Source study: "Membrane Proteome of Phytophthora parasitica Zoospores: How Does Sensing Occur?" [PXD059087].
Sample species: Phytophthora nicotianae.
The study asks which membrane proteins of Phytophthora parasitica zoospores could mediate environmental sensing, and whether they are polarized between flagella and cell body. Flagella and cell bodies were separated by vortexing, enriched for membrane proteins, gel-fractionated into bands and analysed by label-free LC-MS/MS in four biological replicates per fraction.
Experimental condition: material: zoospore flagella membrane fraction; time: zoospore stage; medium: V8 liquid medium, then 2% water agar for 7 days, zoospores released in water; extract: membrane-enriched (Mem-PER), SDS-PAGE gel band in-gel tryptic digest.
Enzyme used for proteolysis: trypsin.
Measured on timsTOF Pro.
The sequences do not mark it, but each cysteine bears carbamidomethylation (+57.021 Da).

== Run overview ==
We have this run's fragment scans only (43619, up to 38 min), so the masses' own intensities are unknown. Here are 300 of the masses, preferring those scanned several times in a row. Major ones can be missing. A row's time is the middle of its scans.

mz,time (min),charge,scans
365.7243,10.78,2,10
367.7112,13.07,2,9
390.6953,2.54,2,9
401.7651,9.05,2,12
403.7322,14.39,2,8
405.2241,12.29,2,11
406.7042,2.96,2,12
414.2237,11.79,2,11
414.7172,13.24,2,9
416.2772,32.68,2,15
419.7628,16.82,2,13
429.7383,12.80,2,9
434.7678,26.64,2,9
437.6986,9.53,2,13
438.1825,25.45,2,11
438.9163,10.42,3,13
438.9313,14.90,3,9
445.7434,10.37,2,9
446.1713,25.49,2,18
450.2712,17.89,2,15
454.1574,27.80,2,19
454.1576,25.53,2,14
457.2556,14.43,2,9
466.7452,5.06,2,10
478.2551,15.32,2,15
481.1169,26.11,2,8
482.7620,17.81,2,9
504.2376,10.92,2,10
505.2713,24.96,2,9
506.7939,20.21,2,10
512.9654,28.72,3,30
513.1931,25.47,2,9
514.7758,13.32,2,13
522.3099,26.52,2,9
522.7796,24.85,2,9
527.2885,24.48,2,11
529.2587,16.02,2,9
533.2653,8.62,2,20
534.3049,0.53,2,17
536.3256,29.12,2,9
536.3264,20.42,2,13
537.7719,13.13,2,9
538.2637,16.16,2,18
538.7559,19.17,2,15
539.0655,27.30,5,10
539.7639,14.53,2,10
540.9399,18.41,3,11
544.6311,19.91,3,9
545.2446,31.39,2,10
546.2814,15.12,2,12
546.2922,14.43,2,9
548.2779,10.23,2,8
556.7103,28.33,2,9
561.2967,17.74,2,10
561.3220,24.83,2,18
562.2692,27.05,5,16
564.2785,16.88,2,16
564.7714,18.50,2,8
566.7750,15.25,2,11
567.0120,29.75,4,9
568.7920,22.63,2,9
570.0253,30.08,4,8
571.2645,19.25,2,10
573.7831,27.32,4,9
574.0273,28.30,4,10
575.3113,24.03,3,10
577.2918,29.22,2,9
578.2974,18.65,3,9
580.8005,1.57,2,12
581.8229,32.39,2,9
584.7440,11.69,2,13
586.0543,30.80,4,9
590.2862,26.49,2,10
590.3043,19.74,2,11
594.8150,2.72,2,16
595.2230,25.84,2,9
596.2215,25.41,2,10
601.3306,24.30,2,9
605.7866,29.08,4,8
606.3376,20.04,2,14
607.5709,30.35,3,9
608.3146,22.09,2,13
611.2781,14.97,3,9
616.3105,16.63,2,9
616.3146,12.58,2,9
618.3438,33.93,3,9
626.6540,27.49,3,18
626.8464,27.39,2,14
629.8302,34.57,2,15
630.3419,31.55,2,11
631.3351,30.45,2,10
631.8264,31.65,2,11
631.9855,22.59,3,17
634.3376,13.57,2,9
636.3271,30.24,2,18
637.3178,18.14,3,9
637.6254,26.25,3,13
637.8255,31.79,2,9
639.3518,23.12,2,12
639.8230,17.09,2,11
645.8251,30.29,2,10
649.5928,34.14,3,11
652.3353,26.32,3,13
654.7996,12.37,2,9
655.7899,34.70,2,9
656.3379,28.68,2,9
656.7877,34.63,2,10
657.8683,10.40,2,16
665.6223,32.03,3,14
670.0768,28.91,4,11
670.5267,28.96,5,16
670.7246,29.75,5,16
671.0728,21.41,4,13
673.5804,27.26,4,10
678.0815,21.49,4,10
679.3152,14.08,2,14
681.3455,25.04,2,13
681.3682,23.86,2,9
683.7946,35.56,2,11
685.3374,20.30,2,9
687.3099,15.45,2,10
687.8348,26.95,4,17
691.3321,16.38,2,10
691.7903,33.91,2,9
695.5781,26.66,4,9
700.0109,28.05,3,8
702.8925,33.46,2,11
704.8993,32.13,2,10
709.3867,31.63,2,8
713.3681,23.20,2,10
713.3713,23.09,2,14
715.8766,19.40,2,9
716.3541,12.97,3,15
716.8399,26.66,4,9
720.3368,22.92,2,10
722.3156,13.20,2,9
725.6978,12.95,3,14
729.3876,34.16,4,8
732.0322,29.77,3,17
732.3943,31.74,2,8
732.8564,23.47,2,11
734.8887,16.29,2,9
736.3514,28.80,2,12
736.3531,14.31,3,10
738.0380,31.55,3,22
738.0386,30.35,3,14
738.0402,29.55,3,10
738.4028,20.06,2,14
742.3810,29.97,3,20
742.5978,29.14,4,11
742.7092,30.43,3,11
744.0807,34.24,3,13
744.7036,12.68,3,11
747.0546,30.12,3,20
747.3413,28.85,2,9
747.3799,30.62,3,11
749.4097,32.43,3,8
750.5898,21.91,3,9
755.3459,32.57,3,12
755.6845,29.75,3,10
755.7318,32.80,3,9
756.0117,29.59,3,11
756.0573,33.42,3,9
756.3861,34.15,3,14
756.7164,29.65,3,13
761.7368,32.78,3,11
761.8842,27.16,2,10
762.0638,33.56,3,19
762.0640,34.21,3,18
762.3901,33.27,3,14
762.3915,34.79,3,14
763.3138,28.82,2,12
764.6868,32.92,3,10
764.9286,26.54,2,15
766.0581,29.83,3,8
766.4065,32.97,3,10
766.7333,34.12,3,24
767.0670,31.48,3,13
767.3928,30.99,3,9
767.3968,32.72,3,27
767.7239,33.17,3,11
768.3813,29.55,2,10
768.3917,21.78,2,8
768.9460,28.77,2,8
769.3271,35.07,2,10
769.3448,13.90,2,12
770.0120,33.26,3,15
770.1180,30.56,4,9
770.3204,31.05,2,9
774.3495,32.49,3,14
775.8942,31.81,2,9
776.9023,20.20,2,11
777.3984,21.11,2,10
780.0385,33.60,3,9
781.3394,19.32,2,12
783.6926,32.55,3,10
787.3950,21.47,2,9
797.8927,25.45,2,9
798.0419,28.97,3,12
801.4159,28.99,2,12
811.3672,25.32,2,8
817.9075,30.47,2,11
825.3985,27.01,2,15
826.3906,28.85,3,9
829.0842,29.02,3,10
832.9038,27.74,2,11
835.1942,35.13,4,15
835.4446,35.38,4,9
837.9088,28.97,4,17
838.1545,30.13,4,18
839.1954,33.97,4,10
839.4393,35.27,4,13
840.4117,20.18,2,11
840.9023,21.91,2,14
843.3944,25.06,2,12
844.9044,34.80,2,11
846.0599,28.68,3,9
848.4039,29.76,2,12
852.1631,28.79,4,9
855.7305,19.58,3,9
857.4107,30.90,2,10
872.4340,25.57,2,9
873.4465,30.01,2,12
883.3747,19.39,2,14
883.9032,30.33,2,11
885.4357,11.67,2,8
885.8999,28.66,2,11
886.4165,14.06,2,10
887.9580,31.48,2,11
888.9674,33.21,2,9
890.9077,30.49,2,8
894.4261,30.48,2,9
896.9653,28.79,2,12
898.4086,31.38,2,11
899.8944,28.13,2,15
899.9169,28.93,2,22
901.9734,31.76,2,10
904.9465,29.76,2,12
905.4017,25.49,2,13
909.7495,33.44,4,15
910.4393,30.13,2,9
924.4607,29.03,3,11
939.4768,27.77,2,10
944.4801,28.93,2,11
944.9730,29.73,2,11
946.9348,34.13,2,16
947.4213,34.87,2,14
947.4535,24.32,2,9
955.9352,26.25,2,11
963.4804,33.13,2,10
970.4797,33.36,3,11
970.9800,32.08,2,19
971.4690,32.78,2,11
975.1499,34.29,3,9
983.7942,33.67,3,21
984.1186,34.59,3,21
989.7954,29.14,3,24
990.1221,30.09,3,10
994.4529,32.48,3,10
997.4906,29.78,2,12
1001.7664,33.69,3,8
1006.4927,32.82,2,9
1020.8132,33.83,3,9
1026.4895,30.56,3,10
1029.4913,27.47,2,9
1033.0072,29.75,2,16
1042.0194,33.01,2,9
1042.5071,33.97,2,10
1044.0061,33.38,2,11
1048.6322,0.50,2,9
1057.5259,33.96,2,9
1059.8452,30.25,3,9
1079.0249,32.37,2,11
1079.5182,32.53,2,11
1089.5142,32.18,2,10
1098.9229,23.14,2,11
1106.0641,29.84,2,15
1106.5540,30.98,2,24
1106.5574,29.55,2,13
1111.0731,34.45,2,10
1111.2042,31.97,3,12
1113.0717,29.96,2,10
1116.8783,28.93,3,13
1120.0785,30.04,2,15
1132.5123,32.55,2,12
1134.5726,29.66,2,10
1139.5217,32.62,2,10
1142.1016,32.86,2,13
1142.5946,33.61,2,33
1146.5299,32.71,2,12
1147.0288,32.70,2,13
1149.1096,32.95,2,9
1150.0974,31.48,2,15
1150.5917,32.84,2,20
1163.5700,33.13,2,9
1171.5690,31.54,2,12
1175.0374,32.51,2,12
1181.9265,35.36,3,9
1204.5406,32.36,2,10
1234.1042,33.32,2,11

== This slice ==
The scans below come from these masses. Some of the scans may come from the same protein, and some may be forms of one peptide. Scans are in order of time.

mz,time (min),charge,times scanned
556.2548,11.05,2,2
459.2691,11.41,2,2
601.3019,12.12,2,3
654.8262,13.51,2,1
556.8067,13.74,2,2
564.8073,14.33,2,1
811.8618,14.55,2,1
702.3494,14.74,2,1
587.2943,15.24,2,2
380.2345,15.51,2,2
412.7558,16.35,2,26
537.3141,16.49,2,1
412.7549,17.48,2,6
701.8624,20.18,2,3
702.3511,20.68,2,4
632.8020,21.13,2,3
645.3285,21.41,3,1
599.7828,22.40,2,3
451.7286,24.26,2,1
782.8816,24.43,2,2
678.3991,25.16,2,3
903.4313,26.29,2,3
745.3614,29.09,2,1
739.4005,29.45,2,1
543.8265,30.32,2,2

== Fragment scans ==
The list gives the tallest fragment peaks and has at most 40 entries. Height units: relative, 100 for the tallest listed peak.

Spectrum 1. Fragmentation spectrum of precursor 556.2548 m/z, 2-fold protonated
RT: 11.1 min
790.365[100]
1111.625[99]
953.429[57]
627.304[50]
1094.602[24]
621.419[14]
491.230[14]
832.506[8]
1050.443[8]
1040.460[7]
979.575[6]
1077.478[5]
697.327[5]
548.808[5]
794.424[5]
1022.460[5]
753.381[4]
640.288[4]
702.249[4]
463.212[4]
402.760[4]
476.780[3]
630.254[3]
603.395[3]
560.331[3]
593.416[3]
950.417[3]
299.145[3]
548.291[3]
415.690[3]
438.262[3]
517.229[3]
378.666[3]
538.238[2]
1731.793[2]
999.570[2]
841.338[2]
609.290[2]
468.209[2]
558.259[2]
Assignment: ASYYYDTTK, 98%
Source protein: a variant or close relative of Uncharacterized protein (L915_00122, W2HS09)
Marked peaks:
468.21	y(7)-H2O^2+
609.29	y(5)-H2O
627.30	y(5)
630.25	b(5)-H2O
790.37	y(6)
953.43	y(7)
1022.46	y(8)-H2O
1040.46	y(8)

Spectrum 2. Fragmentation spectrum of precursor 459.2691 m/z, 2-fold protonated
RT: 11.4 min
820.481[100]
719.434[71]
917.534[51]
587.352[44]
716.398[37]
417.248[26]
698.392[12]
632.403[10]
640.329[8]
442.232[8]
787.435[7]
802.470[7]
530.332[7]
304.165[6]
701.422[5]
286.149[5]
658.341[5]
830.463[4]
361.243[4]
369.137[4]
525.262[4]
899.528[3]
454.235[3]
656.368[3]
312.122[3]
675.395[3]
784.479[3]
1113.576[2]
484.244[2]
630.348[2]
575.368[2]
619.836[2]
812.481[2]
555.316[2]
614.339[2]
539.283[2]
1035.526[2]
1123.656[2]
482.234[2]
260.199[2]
Assignment: PTSGTLTIK, 99%
Source protein: Uncharacterized protein (L915_00122, W2HS09)
Marked peaks:
260.20	y(2)
361.24	y(3)
539.28	b(6)-H2O
575.37	y(5)
630.35	a(7)
632.40	y(6)
640.33	b(7)-H2O
658.34	b(7)
701.42	y(7)-H2O
719.43	y(7)
802.47	y(8)-H2O
820.48	y(8)
917.53	precursor

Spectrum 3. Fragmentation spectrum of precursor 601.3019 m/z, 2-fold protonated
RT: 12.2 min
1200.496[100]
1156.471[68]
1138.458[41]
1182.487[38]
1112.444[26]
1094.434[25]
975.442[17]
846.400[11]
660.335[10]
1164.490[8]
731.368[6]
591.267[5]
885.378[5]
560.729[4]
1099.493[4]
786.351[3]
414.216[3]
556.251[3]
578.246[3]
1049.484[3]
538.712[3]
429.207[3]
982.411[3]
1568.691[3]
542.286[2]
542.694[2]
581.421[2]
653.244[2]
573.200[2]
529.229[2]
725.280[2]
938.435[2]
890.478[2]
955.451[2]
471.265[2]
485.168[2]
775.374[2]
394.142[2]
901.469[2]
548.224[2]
Assignment: IIEDAPDTATR, 90%
Source protein: tryptophan synthase (L917_07626, W2LAH5)
Marked peaks:
542.29	b(5)
660.34	y(6)
731.37	y(7)
846.40	y(8)
975.44	y(9)

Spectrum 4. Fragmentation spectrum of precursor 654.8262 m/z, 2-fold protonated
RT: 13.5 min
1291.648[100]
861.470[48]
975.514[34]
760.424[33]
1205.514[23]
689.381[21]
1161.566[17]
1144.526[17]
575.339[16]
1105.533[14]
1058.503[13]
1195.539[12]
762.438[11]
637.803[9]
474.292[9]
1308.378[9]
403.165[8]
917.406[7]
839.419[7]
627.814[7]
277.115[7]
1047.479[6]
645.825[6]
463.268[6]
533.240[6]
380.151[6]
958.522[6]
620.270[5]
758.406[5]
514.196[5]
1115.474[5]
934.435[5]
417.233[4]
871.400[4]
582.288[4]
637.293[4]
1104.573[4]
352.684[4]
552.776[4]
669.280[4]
Assignment: FGENTANTVVEK, 99%
Source protein: a variant or close relative of Uncharacterized protein (L915_00122, W2HS09)
Marked peaks:
474.29	y(4)
552.78	y(10)^2+
575.34	y(5)
620.27	b(6)
645.83	precursor-H2O^2+
689.38	y(6)
760.42	y(7)
861.47	y(8)
917.41	b(9)-NH3
934.44	b(9)
975.51	y(9)
1104.57	y(10)
1144.53	b(11)-H2O
1161.57	y(11)

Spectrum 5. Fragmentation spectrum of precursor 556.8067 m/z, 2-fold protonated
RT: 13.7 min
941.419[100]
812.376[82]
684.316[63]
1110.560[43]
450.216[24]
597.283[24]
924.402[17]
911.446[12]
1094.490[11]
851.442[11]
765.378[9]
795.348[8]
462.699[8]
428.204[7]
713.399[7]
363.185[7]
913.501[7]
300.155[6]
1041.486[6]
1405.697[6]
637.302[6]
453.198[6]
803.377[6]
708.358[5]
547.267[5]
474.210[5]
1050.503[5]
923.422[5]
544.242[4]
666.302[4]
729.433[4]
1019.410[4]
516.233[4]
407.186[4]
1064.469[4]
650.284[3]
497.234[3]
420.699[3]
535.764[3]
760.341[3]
Assignment: no peptide assigned
Seems to contain ions of: AVEQSFSGMR, charge 2, m/z 556.26; its peaks: b(3) 300.16, y(4) 450.22, y(5) 597.28, y(6) 684.32, y(7) 812.38, y(8) 941.42

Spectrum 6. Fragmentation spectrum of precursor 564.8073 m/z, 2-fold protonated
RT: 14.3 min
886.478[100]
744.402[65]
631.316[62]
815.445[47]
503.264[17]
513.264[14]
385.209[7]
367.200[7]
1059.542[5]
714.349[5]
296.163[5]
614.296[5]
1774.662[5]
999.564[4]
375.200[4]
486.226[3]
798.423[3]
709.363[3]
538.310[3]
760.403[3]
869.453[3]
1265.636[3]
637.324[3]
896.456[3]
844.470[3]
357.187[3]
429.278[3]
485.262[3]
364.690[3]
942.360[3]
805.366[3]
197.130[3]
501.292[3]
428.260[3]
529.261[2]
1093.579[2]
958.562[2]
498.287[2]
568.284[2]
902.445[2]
Assignment: EIAALQQEAR, 99%
Source protein: Uncharacterized protein (AM587_10005433, A0A0W8B079)
Marked peaks:
296.16	b(3)-H2O
357.19	y(3)-H2O
367.20	b(4)-H2O
375.20	y(3)
385.21	b(4)
486.23	y(4)-NH3
498.29	b(5)
503.26	y(4)
614.30	y(5)-NH3
631.32	y(5)
744.40	y(6)
798.42	y(7)-NH3
815.45	y(7)
869.45	y(8)-NH3
886.48	y(8)
999.56	y(9)

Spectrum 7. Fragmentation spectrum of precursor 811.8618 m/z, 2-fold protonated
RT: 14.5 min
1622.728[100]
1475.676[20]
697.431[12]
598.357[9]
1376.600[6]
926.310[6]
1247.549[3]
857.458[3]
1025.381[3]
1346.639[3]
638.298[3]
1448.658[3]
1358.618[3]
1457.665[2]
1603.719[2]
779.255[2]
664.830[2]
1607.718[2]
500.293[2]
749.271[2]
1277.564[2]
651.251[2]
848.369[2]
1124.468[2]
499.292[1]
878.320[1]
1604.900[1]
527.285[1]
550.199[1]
Assignment: VKDGVVVCDTSDAEE, 99%
Source protein: Croquemort-like mating protein M82 (L917_19008, W2K7G3)
Marked peaks:
499.29	b(5)
550.20	y(5)
598.36	b(6)
638.30	b(12)^2+
651.25	y(6)
697.43	b(7)
857.46	b(8)
926.31	y(8)
1025.38	y(9)
1124.47	y(10)
1346.64	b(13)
1457.67	b(14)-H2O
1475.68	b(14)
1622.73	precursor

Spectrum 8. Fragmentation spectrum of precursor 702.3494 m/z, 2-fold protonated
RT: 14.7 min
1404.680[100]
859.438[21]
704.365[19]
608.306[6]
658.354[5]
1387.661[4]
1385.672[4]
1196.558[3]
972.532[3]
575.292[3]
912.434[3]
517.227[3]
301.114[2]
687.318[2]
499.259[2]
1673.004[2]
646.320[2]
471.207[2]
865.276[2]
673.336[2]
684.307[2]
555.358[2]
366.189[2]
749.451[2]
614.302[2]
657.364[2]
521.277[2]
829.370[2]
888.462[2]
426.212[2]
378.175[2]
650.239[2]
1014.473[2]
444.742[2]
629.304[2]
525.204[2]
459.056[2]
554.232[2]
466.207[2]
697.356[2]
Assignment: DGQMIGVGAGQQSR, 90%
Source protein: MGS-like domain-containing protein (AM587_10007764, A0A0W8CYI6)
Marked peaks:
301.11	b(3)
575.29	y(5)
629.30	y(6)-NH3
646.32	y(6)
684.31	b(7)-NH3
859.44	y(9)
972.53	y(10)
1014.47	b(11)

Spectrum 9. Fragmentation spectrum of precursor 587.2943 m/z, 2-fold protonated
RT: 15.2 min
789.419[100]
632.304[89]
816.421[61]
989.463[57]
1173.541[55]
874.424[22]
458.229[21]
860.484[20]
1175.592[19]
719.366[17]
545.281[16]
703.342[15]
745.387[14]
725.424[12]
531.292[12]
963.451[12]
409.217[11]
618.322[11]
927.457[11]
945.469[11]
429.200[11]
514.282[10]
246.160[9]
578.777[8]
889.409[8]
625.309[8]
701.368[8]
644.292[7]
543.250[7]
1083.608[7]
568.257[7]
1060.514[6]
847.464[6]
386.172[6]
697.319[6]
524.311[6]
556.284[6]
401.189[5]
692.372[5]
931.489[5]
Assignment: ALDEISSPDAR, 99%
Source protein: IC97/Casc1 N-terminal domain-containing protein (AM588_10010619, A0A0W8DTF3)
Marked peaks:
246.16	y(2)
429.20	b(4)
458.23	y(4)
543.25	y(10)-NH3^2+
578.78	precursor-NH3^2+
632.30	y(6)
745.39	y(7)
874.42	y(8)
989.46	y(9)

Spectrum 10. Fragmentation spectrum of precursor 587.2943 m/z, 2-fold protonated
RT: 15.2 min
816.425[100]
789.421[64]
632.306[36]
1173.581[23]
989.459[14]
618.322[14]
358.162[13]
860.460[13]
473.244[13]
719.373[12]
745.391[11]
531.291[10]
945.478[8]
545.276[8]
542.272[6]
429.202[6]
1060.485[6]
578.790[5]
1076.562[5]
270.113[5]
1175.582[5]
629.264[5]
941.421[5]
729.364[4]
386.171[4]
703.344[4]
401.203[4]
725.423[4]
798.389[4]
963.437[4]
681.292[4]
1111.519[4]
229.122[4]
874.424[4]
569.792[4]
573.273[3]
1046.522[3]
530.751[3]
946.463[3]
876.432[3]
Same precursor as scan 9 and at about the same time. Shared peaks include scan 9's b(4), y(6), y(7), y(8) and y(9).
Assignment: ALDEISSPDAR, 98%
Source protein: IC97/Casc1 N-terminal domain-containing protein (AM588_10010619, A0A0W8DTF3)
Marked peaks:
429.20	b(4)
545.28	y(5)
578.79	precursor-NH3^2+
632.31	y(6)
745.39	y(7)
874.42	y(8)
989.46	y(9)
1173.58	precursor

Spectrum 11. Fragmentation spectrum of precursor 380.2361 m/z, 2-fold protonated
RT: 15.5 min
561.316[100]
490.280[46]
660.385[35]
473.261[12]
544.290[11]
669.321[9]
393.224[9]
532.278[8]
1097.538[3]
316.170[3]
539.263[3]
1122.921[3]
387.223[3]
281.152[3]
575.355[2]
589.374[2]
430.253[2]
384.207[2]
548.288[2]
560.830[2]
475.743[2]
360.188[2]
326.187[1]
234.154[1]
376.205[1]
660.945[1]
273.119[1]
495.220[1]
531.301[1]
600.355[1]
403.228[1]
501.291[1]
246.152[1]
Assignment: VVAPFAR, 90%
Source protein: Uncharacterized protein (L915_00122, W2HS09)
Marked peaks:
246.15	y(2)
376.21	y(3)-NH3
393.22	y(3)
490.28	y(4)
544.29	y(5)-NH3
561.32	y(5)
660.39	y(6)

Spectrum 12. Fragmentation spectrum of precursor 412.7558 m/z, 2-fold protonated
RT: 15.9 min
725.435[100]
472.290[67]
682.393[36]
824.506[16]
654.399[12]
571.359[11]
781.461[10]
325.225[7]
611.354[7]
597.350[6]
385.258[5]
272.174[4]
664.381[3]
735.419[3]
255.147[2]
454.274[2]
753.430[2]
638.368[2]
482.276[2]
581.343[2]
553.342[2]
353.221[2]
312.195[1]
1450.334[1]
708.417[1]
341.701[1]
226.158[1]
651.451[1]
Assignment: [-17.0265]-QIKSIPR, 50%
Source protein: Uncharacterized protein (L916_02837, W2JNV4), if the peptide is right
Marked peaks:
255.15	y(2)-NH3
272.17	y(2)
325.23	a(3)
353.22	b(3)
385.26	y(3)
472.29	y(4)
553.34	b(5)
824.51	precursor

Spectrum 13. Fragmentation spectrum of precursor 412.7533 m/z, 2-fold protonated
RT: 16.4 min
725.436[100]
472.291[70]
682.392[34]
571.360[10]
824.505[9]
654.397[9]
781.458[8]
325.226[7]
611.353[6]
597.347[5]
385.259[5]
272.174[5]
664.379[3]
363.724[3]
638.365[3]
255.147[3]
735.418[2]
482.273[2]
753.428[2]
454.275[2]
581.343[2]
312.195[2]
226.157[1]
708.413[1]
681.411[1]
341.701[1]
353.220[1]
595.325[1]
Assignment: [-17.0265]-QIKSIPR, 35%
Source protein: Uncharacterized protein (L916_02837, W2JNV4), if the peptide is right
Marked peaks:
255.15	y(2)-NH3
272.17	y(2)
325.23	a(3)
353.22	b(3)
385.26	y(3)
454.28	y(4)-H2O
472.29	y(4)

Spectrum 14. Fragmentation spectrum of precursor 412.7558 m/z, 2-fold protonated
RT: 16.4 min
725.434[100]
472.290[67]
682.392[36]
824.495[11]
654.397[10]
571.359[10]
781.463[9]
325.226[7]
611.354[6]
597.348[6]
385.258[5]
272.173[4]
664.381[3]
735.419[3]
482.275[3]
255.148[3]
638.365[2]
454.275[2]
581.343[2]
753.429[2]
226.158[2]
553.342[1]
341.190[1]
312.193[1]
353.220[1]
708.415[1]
Assignment: [-17.0265]-QIKSIPR, 40%
Source protein: Uncharacterized protein (L916_02837, W2JNV4), if the peptide is right
Marked peaks:
255.15	y(2)-NH3
272.17	y(2)
325.23	a(3)
353.22	b(3)
385.26	y(3)
454.28	y(4)-H2O
472.29	y(4)
553.34	b(5)

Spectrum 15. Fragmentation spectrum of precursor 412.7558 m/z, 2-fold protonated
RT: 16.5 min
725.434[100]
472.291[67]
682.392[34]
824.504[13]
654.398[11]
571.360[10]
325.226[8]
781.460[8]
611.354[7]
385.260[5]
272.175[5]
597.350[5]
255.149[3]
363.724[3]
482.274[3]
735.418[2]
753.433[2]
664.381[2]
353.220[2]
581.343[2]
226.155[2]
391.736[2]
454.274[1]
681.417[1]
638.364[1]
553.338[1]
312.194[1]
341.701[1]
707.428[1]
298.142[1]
Assignment: [-17.0265]-QIKSIPR, 40%
Source protein: Uncharacterized protein (L916_02837, W2JNV4), if the peptide is right
Marked peaks:
255.15	y(2)-NH3
272.18	y(2)
325.23	a(3)
353.22	b(3)
385.26	y(3)
454.27	y(4)-H2O
472.29	y(4)
553.34	b(5)
824.50	precursor

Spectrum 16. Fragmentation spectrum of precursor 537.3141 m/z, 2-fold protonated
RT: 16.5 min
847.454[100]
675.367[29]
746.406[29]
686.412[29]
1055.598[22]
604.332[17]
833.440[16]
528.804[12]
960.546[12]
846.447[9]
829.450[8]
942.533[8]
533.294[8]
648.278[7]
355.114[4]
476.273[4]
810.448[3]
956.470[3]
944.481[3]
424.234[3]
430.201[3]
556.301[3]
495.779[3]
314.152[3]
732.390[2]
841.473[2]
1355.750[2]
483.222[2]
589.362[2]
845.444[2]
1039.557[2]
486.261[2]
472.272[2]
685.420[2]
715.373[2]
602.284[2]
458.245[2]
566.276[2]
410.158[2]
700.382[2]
Assignment: LLTAAADATVK, 98%
Source protein: Eukaryotic translation initiation factor 3 subunit I (AM587_10008648, W2H1E1)
Marked peaks:
424.23	y(9)^2+
528.80	precursor-NH3^2+
533.29	y(5)
604.33	y(6)
675.37	y(7)
746.41	y(8)
829.45	y(9)-H2O
847.45	y(9)
942.53	y(10)-H2O
960.55	y(10)

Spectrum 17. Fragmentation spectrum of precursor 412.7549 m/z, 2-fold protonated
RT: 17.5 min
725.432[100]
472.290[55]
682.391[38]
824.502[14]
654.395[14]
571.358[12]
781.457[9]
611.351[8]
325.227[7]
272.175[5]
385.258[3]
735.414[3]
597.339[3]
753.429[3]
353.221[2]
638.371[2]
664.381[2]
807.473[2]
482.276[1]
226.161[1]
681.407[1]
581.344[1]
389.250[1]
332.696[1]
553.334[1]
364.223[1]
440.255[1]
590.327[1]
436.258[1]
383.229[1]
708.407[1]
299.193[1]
Assignment: unknown

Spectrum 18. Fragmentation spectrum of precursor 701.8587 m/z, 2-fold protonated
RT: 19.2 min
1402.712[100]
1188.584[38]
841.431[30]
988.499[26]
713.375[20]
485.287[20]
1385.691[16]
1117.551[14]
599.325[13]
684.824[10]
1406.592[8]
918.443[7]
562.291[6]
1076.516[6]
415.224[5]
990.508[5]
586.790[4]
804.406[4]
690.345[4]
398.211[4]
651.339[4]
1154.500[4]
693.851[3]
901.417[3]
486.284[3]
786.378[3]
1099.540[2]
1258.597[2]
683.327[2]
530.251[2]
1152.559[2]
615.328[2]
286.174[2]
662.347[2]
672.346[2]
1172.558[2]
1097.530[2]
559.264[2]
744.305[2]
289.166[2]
Assignment: TLAEFQNNPVNR, 99%
Source protein: a variant or close relative of Uncharacterized protein (L915_00122, W2HS09)
Marked peaks:
286.17	b(3)
289.17	y(2)
415.22	b(4)
485.29	y(4)
559.26	y(9)^2+
562.29	b(5)
599.33	y(5)
651.34	y(11)^2+
672.35	b(6)-H2O
690.35	b(6)
713.38	y(6)
786.38	b(7)-H2O
804.41	b(7)
841.43	y(7)
901.42	b(8)-NH3
918.44	b(8)
988.50	y(8)
1097.53	b(10)-NH3
1099.54	y(9)-H2O
1117.55	y(9)
1188.58	y(10)
1402.71	precursor

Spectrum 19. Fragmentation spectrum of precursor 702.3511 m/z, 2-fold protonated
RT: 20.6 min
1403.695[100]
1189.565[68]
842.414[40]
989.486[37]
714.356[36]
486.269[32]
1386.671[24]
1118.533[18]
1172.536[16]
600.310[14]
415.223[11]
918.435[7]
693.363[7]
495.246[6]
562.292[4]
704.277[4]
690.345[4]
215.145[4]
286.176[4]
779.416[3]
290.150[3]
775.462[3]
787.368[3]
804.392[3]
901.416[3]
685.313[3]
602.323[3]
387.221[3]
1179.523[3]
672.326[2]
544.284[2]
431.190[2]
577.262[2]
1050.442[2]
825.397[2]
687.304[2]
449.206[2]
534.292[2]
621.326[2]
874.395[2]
Assignment: TLAEFQNNPVDR, 99%
Source protein: Uncharacterized protein (L915_00122, W2HS09)
Marked peaks:
286.18	b(3)
290.15	y(2)
415.22	b(4)
486.27	y(4)
495.25	y(8)^2+
534.29	a(5)
544.28	b(5)-H2O
562.29	b(5)
600.31	y(5)
690.35	b(6)
714.36	y(6)
787.37	b(7)-NH3
804.39	b(7)
825.40	y(7)-NH3
842.41	y(7)
901.42	b(8)-NH3
918.44	b(8)
989.49	y(8)
1118.53	y(9)
1172.54	y(10)-NH3
1189.57	y(10)
1403.70	precursor

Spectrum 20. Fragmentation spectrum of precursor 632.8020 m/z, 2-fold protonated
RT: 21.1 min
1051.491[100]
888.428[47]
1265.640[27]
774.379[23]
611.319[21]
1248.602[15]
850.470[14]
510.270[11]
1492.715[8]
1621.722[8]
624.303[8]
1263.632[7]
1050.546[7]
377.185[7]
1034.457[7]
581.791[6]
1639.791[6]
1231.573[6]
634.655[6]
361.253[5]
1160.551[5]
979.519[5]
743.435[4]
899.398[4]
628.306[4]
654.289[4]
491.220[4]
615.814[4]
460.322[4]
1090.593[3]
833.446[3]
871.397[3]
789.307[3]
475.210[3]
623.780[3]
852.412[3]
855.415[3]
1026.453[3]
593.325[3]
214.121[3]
Assignment: NVYNYTTSFR, 99%
Source protein: Uncharacterized protein (L915_00122, W2HS09)
Marked peaks:
214.12	b(2)
377.19	b(3)
510.27	y(4)
611.32	y(5)
654.29	b(5)
774.38	y(6)
871.40	y(7)-NH3
888.43	y(7)
1034.46	y(8)-NH3
1051.49	y(8)

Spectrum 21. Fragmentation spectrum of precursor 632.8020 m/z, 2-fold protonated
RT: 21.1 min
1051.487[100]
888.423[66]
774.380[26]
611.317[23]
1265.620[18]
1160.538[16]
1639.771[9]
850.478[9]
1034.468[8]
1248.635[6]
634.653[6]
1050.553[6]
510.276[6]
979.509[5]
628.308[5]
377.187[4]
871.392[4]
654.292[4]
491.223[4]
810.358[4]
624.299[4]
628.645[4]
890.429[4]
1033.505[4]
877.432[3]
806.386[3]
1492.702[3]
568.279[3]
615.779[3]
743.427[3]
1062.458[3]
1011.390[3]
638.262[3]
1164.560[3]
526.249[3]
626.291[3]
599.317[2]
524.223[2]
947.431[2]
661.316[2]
Same precursor as scan 20 and at about the same time. The peaks in common include scan 20's b(3), b(5), y(4), y(5), y(6), y(7) and y(8).
Assignment: NVYNYTTSFR, 99%
Source protein: Uncharacterized protein (L915_00122, W2HS09)
Marked peaks:
377.19	b(3)
491.22	b(4)
510.28	y(4)
526.25	y(8)^2+
611.32	y(5)
624.30	precursor-NH3^2+
626.29	a(5)
654.29	b(5)
774.38	y(6)
871.39	y(7)-NH3
888.42	y(7)
1034.47	y(8)-NH3
1051.49	y(8)

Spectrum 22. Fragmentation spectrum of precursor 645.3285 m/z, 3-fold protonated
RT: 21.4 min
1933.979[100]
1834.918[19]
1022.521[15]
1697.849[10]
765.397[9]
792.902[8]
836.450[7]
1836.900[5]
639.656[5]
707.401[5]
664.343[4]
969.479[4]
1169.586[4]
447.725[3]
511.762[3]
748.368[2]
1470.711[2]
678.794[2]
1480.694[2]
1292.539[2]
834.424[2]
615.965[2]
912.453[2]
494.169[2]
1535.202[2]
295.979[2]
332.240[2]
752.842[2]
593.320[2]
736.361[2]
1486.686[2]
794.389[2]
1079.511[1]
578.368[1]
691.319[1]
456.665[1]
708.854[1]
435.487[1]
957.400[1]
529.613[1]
Assignment: VHNIEATFGEEEFVGKK, 99%
Source protein: Uncharacterized protein (L915_00122, W2HS09)
Marked peaks:
447.73	b(8)-H2O^2+
511.76	y(9)^2+
578.37	y(5)
639.66	precursor-NH3^3+
664.34	b(6)
678.79	b(12)^2+
707.40	y(6)
748.37	b(7)-NH3
765.40	b(7)
836.45	y(7)
912.45	b(8)
969.48	b(9)
1022.52	y(9)
1169.59	y(10)
1470.71	y(13)
1697.85	y(15)
1834.92	y(16)
1933.98	precursor

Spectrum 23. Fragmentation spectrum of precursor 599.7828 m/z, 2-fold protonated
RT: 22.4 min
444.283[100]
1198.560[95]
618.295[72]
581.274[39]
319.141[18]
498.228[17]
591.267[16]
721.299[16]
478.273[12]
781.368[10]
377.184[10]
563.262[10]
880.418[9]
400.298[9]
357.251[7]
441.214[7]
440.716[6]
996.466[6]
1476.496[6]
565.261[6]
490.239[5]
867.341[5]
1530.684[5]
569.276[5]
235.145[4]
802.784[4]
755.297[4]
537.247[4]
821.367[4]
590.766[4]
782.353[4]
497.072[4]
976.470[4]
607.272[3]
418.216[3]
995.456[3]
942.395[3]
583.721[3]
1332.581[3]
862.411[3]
Assignment: no peptide assigned

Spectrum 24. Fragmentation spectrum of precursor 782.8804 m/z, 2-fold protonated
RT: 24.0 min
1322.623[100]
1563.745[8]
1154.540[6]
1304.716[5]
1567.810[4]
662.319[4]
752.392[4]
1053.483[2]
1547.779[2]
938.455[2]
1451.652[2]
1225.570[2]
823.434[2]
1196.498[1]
Assignment: LEPATDDAYEVVSR, 99%
Source protein: PABS domain-containing protein (L917_17352, W2KBL0)
Marked peaks:
752.39	y(6)
823.43	y(7)
938.46	y(8)
1053.48	y(9)
1154.54	y(10)
1225.57	y(11)
1322.62	y(12)
1451.65	y(13)

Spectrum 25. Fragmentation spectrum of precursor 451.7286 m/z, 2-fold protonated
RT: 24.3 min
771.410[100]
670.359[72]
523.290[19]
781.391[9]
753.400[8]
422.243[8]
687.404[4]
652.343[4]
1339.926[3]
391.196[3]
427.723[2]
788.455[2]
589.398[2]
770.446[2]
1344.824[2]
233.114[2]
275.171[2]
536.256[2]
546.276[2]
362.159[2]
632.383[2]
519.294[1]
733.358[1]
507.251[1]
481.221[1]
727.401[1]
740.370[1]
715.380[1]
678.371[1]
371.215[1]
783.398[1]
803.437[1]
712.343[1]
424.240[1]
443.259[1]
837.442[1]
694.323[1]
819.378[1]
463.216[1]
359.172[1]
Assignment: MTFTFGAK, 99%
Source protein: Uncharacterized protein (L915_00122, W2HS09)
Marked peaks:
275.17	y(3)
362.16	b(3)-H2O
422.24	y(4)
481.22	b(4)
523.29	y(5)
652.34	y(6)-H2O
670.36	y(6)
753.40	y(7)-H2O
771.41	y(7)

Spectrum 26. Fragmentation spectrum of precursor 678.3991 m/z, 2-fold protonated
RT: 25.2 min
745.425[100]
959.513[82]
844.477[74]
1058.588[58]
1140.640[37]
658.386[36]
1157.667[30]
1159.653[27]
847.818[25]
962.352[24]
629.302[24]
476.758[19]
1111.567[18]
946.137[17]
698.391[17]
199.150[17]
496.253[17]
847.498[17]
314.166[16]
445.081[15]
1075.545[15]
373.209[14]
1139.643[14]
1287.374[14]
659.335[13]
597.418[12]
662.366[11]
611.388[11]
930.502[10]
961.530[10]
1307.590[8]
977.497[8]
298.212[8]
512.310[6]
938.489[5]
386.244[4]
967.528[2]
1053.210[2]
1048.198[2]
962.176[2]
Assignment: VVVVDVSAQQIAK, 99%
Source protein: UDP-glucose 6-dehydrogenase (AM587_10016301, W2JY69)
Marked peaks:
298.21	b(3)
373.21	y(7)^2+
512.31	b(5)
611.39	b(6)
658.39	y(6)
745.43	y(7)
844.48	y(8)
959.51	y(9)
1058.59	y(10)
1139.64	y(11)-H2O
1140.64	y(11)-NH3
1157.67	y(11)

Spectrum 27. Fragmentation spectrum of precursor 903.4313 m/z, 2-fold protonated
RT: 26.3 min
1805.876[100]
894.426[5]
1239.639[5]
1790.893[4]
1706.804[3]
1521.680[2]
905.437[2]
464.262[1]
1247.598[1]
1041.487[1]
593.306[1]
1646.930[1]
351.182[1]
Against scan 22, the neutral mass is about 128.12 Da lighter. Shifted by that mass: that scan's y(9) to 894.43 (y(8) here), y(10) to 1041.49 (y(9) here), y(16) to 1706.80 (y(15) here).
Assignment: VHNIEATFGEEEFVGK, 90%
Source protein: Uncharacterized protein (L915_00122, W2HS09)
Marked peaks:
351.18	b(3)
464.26	b(4)
593.31	b(5)
894.43	y(8)
1041.49	y(9)
1706.80	y(15)
1805.88	precursor

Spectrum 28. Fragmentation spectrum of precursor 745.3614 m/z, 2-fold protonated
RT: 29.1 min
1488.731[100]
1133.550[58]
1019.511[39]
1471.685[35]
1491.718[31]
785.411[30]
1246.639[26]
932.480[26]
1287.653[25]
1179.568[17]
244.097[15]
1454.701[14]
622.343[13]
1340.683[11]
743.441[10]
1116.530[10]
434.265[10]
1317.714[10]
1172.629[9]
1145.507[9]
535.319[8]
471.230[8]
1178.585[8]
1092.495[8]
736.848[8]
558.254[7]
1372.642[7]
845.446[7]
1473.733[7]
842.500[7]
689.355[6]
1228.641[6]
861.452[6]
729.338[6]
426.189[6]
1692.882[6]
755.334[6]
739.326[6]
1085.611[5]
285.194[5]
Assignment: DQINSFYSTISSK, 99%
Source protein: Dynein heavy chain, cytoplasmic (L917_18307, W2K9T5)
Marked peaks:
244.10	b(2)
434.27	y(4)
471.23	b(4)
535.32	y(5)
558.25	b(5)
622.34	y(6)
736.85	precursor-NH3^2+
785.41	y(7)
932.48	y(8)
1019.51	y(9)
1116.53	y(10)-NH3
1133.55	y(10)
1228.64	y(11)-H2O
1246.64	y(11)

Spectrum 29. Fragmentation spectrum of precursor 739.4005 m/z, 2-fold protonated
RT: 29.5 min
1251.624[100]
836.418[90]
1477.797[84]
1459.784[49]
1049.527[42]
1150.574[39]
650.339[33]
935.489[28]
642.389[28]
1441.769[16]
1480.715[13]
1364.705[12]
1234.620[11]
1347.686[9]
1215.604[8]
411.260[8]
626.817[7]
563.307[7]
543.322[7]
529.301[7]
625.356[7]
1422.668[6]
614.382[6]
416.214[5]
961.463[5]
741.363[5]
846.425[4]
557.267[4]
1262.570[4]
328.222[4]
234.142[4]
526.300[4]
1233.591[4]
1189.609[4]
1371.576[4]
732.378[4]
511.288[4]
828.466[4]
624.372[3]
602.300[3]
Assignment: IITTNVWSSELSK, 99%
Source protein: UDP-glucose 6-dehydrogenase (AM587_10016301, W2JY69)
Marked peaks:
234.14	y(2)
328.22	b(3)
411.26	b(4)-H2O
416.21	int TTNV
543.32	b(5)
563.31	y(5)
624.37	b(6)-H2O
625.36	b(6)-NH3
642.39	b(6)
650.34	y(6)
828.47	b(7)
836.42	y(7)
935.49	y(8)
1049.53	y(9)
1150.57	y(10)
1251.62	y(11)
1347.69	y(12)-NH3
1364.71	y(12)
1477.80	precursor

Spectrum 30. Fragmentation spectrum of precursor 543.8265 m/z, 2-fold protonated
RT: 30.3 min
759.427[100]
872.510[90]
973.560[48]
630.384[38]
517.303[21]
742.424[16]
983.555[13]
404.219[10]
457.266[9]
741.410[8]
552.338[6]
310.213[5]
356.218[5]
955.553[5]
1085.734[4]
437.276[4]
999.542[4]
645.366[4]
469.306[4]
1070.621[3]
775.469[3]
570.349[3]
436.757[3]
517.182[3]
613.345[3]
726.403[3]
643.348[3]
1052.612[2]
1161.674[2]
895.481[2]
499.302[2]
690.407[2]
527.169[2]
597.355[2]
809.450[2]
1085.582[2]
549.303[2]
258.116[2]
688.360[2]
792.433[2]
Assignment: LTIELLQEK, 99%
Source protein: Uncharacterized protein (L915_00122, W2HS09)
Marked peaks:
310.21	b(3)-H2O
356.22	int IEL
404.22	y(3)
436.76	y(7)^2+
457.27	b(4)
469.31	int IELL
517.30	y(4)
552.34	b(5)-H2O
570.35	b(5)
630.38	y(5)
741.41	y(6)-H2O
759.43	y(6)
872.51	y(7)
955.55	y(8)-H2O
973.56	y(8)

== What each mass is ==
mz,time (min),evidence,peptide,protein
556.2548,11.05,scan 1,ASYYYDTTK,a variant or close relative of Uncharacterized protein (W2HS09)
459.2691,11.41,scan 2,PTSGTLTIK,Uncharacterized protein (W2HS09)
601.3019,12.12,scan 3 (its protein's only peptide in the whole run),IIEDAPDTATR,tryptophan synthase (W2LAH5) (rests on one peptide)
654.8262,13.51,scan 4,FGENTANTVVEK,a variant or close relative of Uncharacterized protein (W2HS09)
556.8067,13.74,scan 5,unlabelled,-
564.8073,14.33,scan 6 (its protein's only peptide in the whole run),EIAALQQEAR,Uncharacterized protein (A0A0W8B079) (rests on one peptide)
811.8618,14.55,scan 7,VKDGVVVCDTSDAEE,Croquemort-like mating protein M82 (W2K7G3)
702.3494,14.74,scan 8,DGQMIGVGAGQQSR,MGS-like domain-containing protein (A0A0W8CYI6)
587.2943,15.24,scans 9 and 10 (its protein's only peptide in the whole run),ALDEISSPDAR,IC97/Casc1 N-terminal domain-containing protein (A0A0W8DTF3) (rests on one peptide)
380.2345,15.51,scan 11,VVAPFAR,Uncharacterized protein (W2HS09)
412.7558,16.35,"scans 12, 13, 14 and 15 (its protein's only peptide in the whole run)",[-17.0265]-QIKSIPR (uncertain),"Uncharacterized protein (W2JNV4), if the peptide is right (rests on one peptide)"
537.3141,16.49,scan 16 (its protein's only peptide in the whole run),LLTAAADATVK,Eukaryotic translation initiation factor 3 subunit I (W2H1E1) (rests on one peptide)
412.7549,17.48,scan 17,unlabelled,-
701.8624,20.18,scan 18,TLAEFQNNPVNR,a variant or close relative of Uncharacterized protein (W2HS09)
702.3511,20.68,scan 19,TLAEFQNNPVDR,Uncharacterized protein (W2HS09)
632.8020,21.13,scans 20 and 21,NVYNYTTSFR,Uncharacterized protein (W2HS09)
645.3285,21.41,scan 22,VHNIEATFGEEEFVGKK,Uncharacterized protein (W2HS09)
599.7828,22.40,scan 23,unlabelled,-
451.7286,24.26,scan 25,MTFTFGAK,Uncharacterized protein (W2HS09)
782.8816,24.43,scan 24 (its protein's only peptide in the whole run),LEPATDDAYEVVSR,PABS domain-containing protein (W2KBL0) (rests on one peptide)
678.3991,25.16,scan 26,VVVVDVSAQQIAK,UDP-glucose 6-dehydrogenase (W2JY69)
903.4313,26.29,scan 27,VHNIEATFGEEEFVGK,Uncharacterized protein (W2HS09)
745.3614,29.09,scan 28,DQINSFYSTISSK,"Dynein heavy chain, cytoplasmic (W2K9T5)"
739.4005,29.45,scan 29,IITTNVWSSELSK,UDP-glucose 6-dehydrogenase (W2JY69)
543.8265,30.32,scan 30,LTIELLQEK,Uncharacterized protein (W2HS09)

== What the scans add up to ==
- Scans 1, 2, 4, 11, 18, 19, 20, 21, 22, 25, 27 and 30: 11 peptides of Uncharacterized protein (L915_00122, W2HS09) or of its close relatives.
- Scans 26 and 29: 2 peptides of UDP-glucose 6-dehydrogenase (AM587_10016301, W2JY69). These scans cover residues 33-45 and 209-221 of its 475 residues.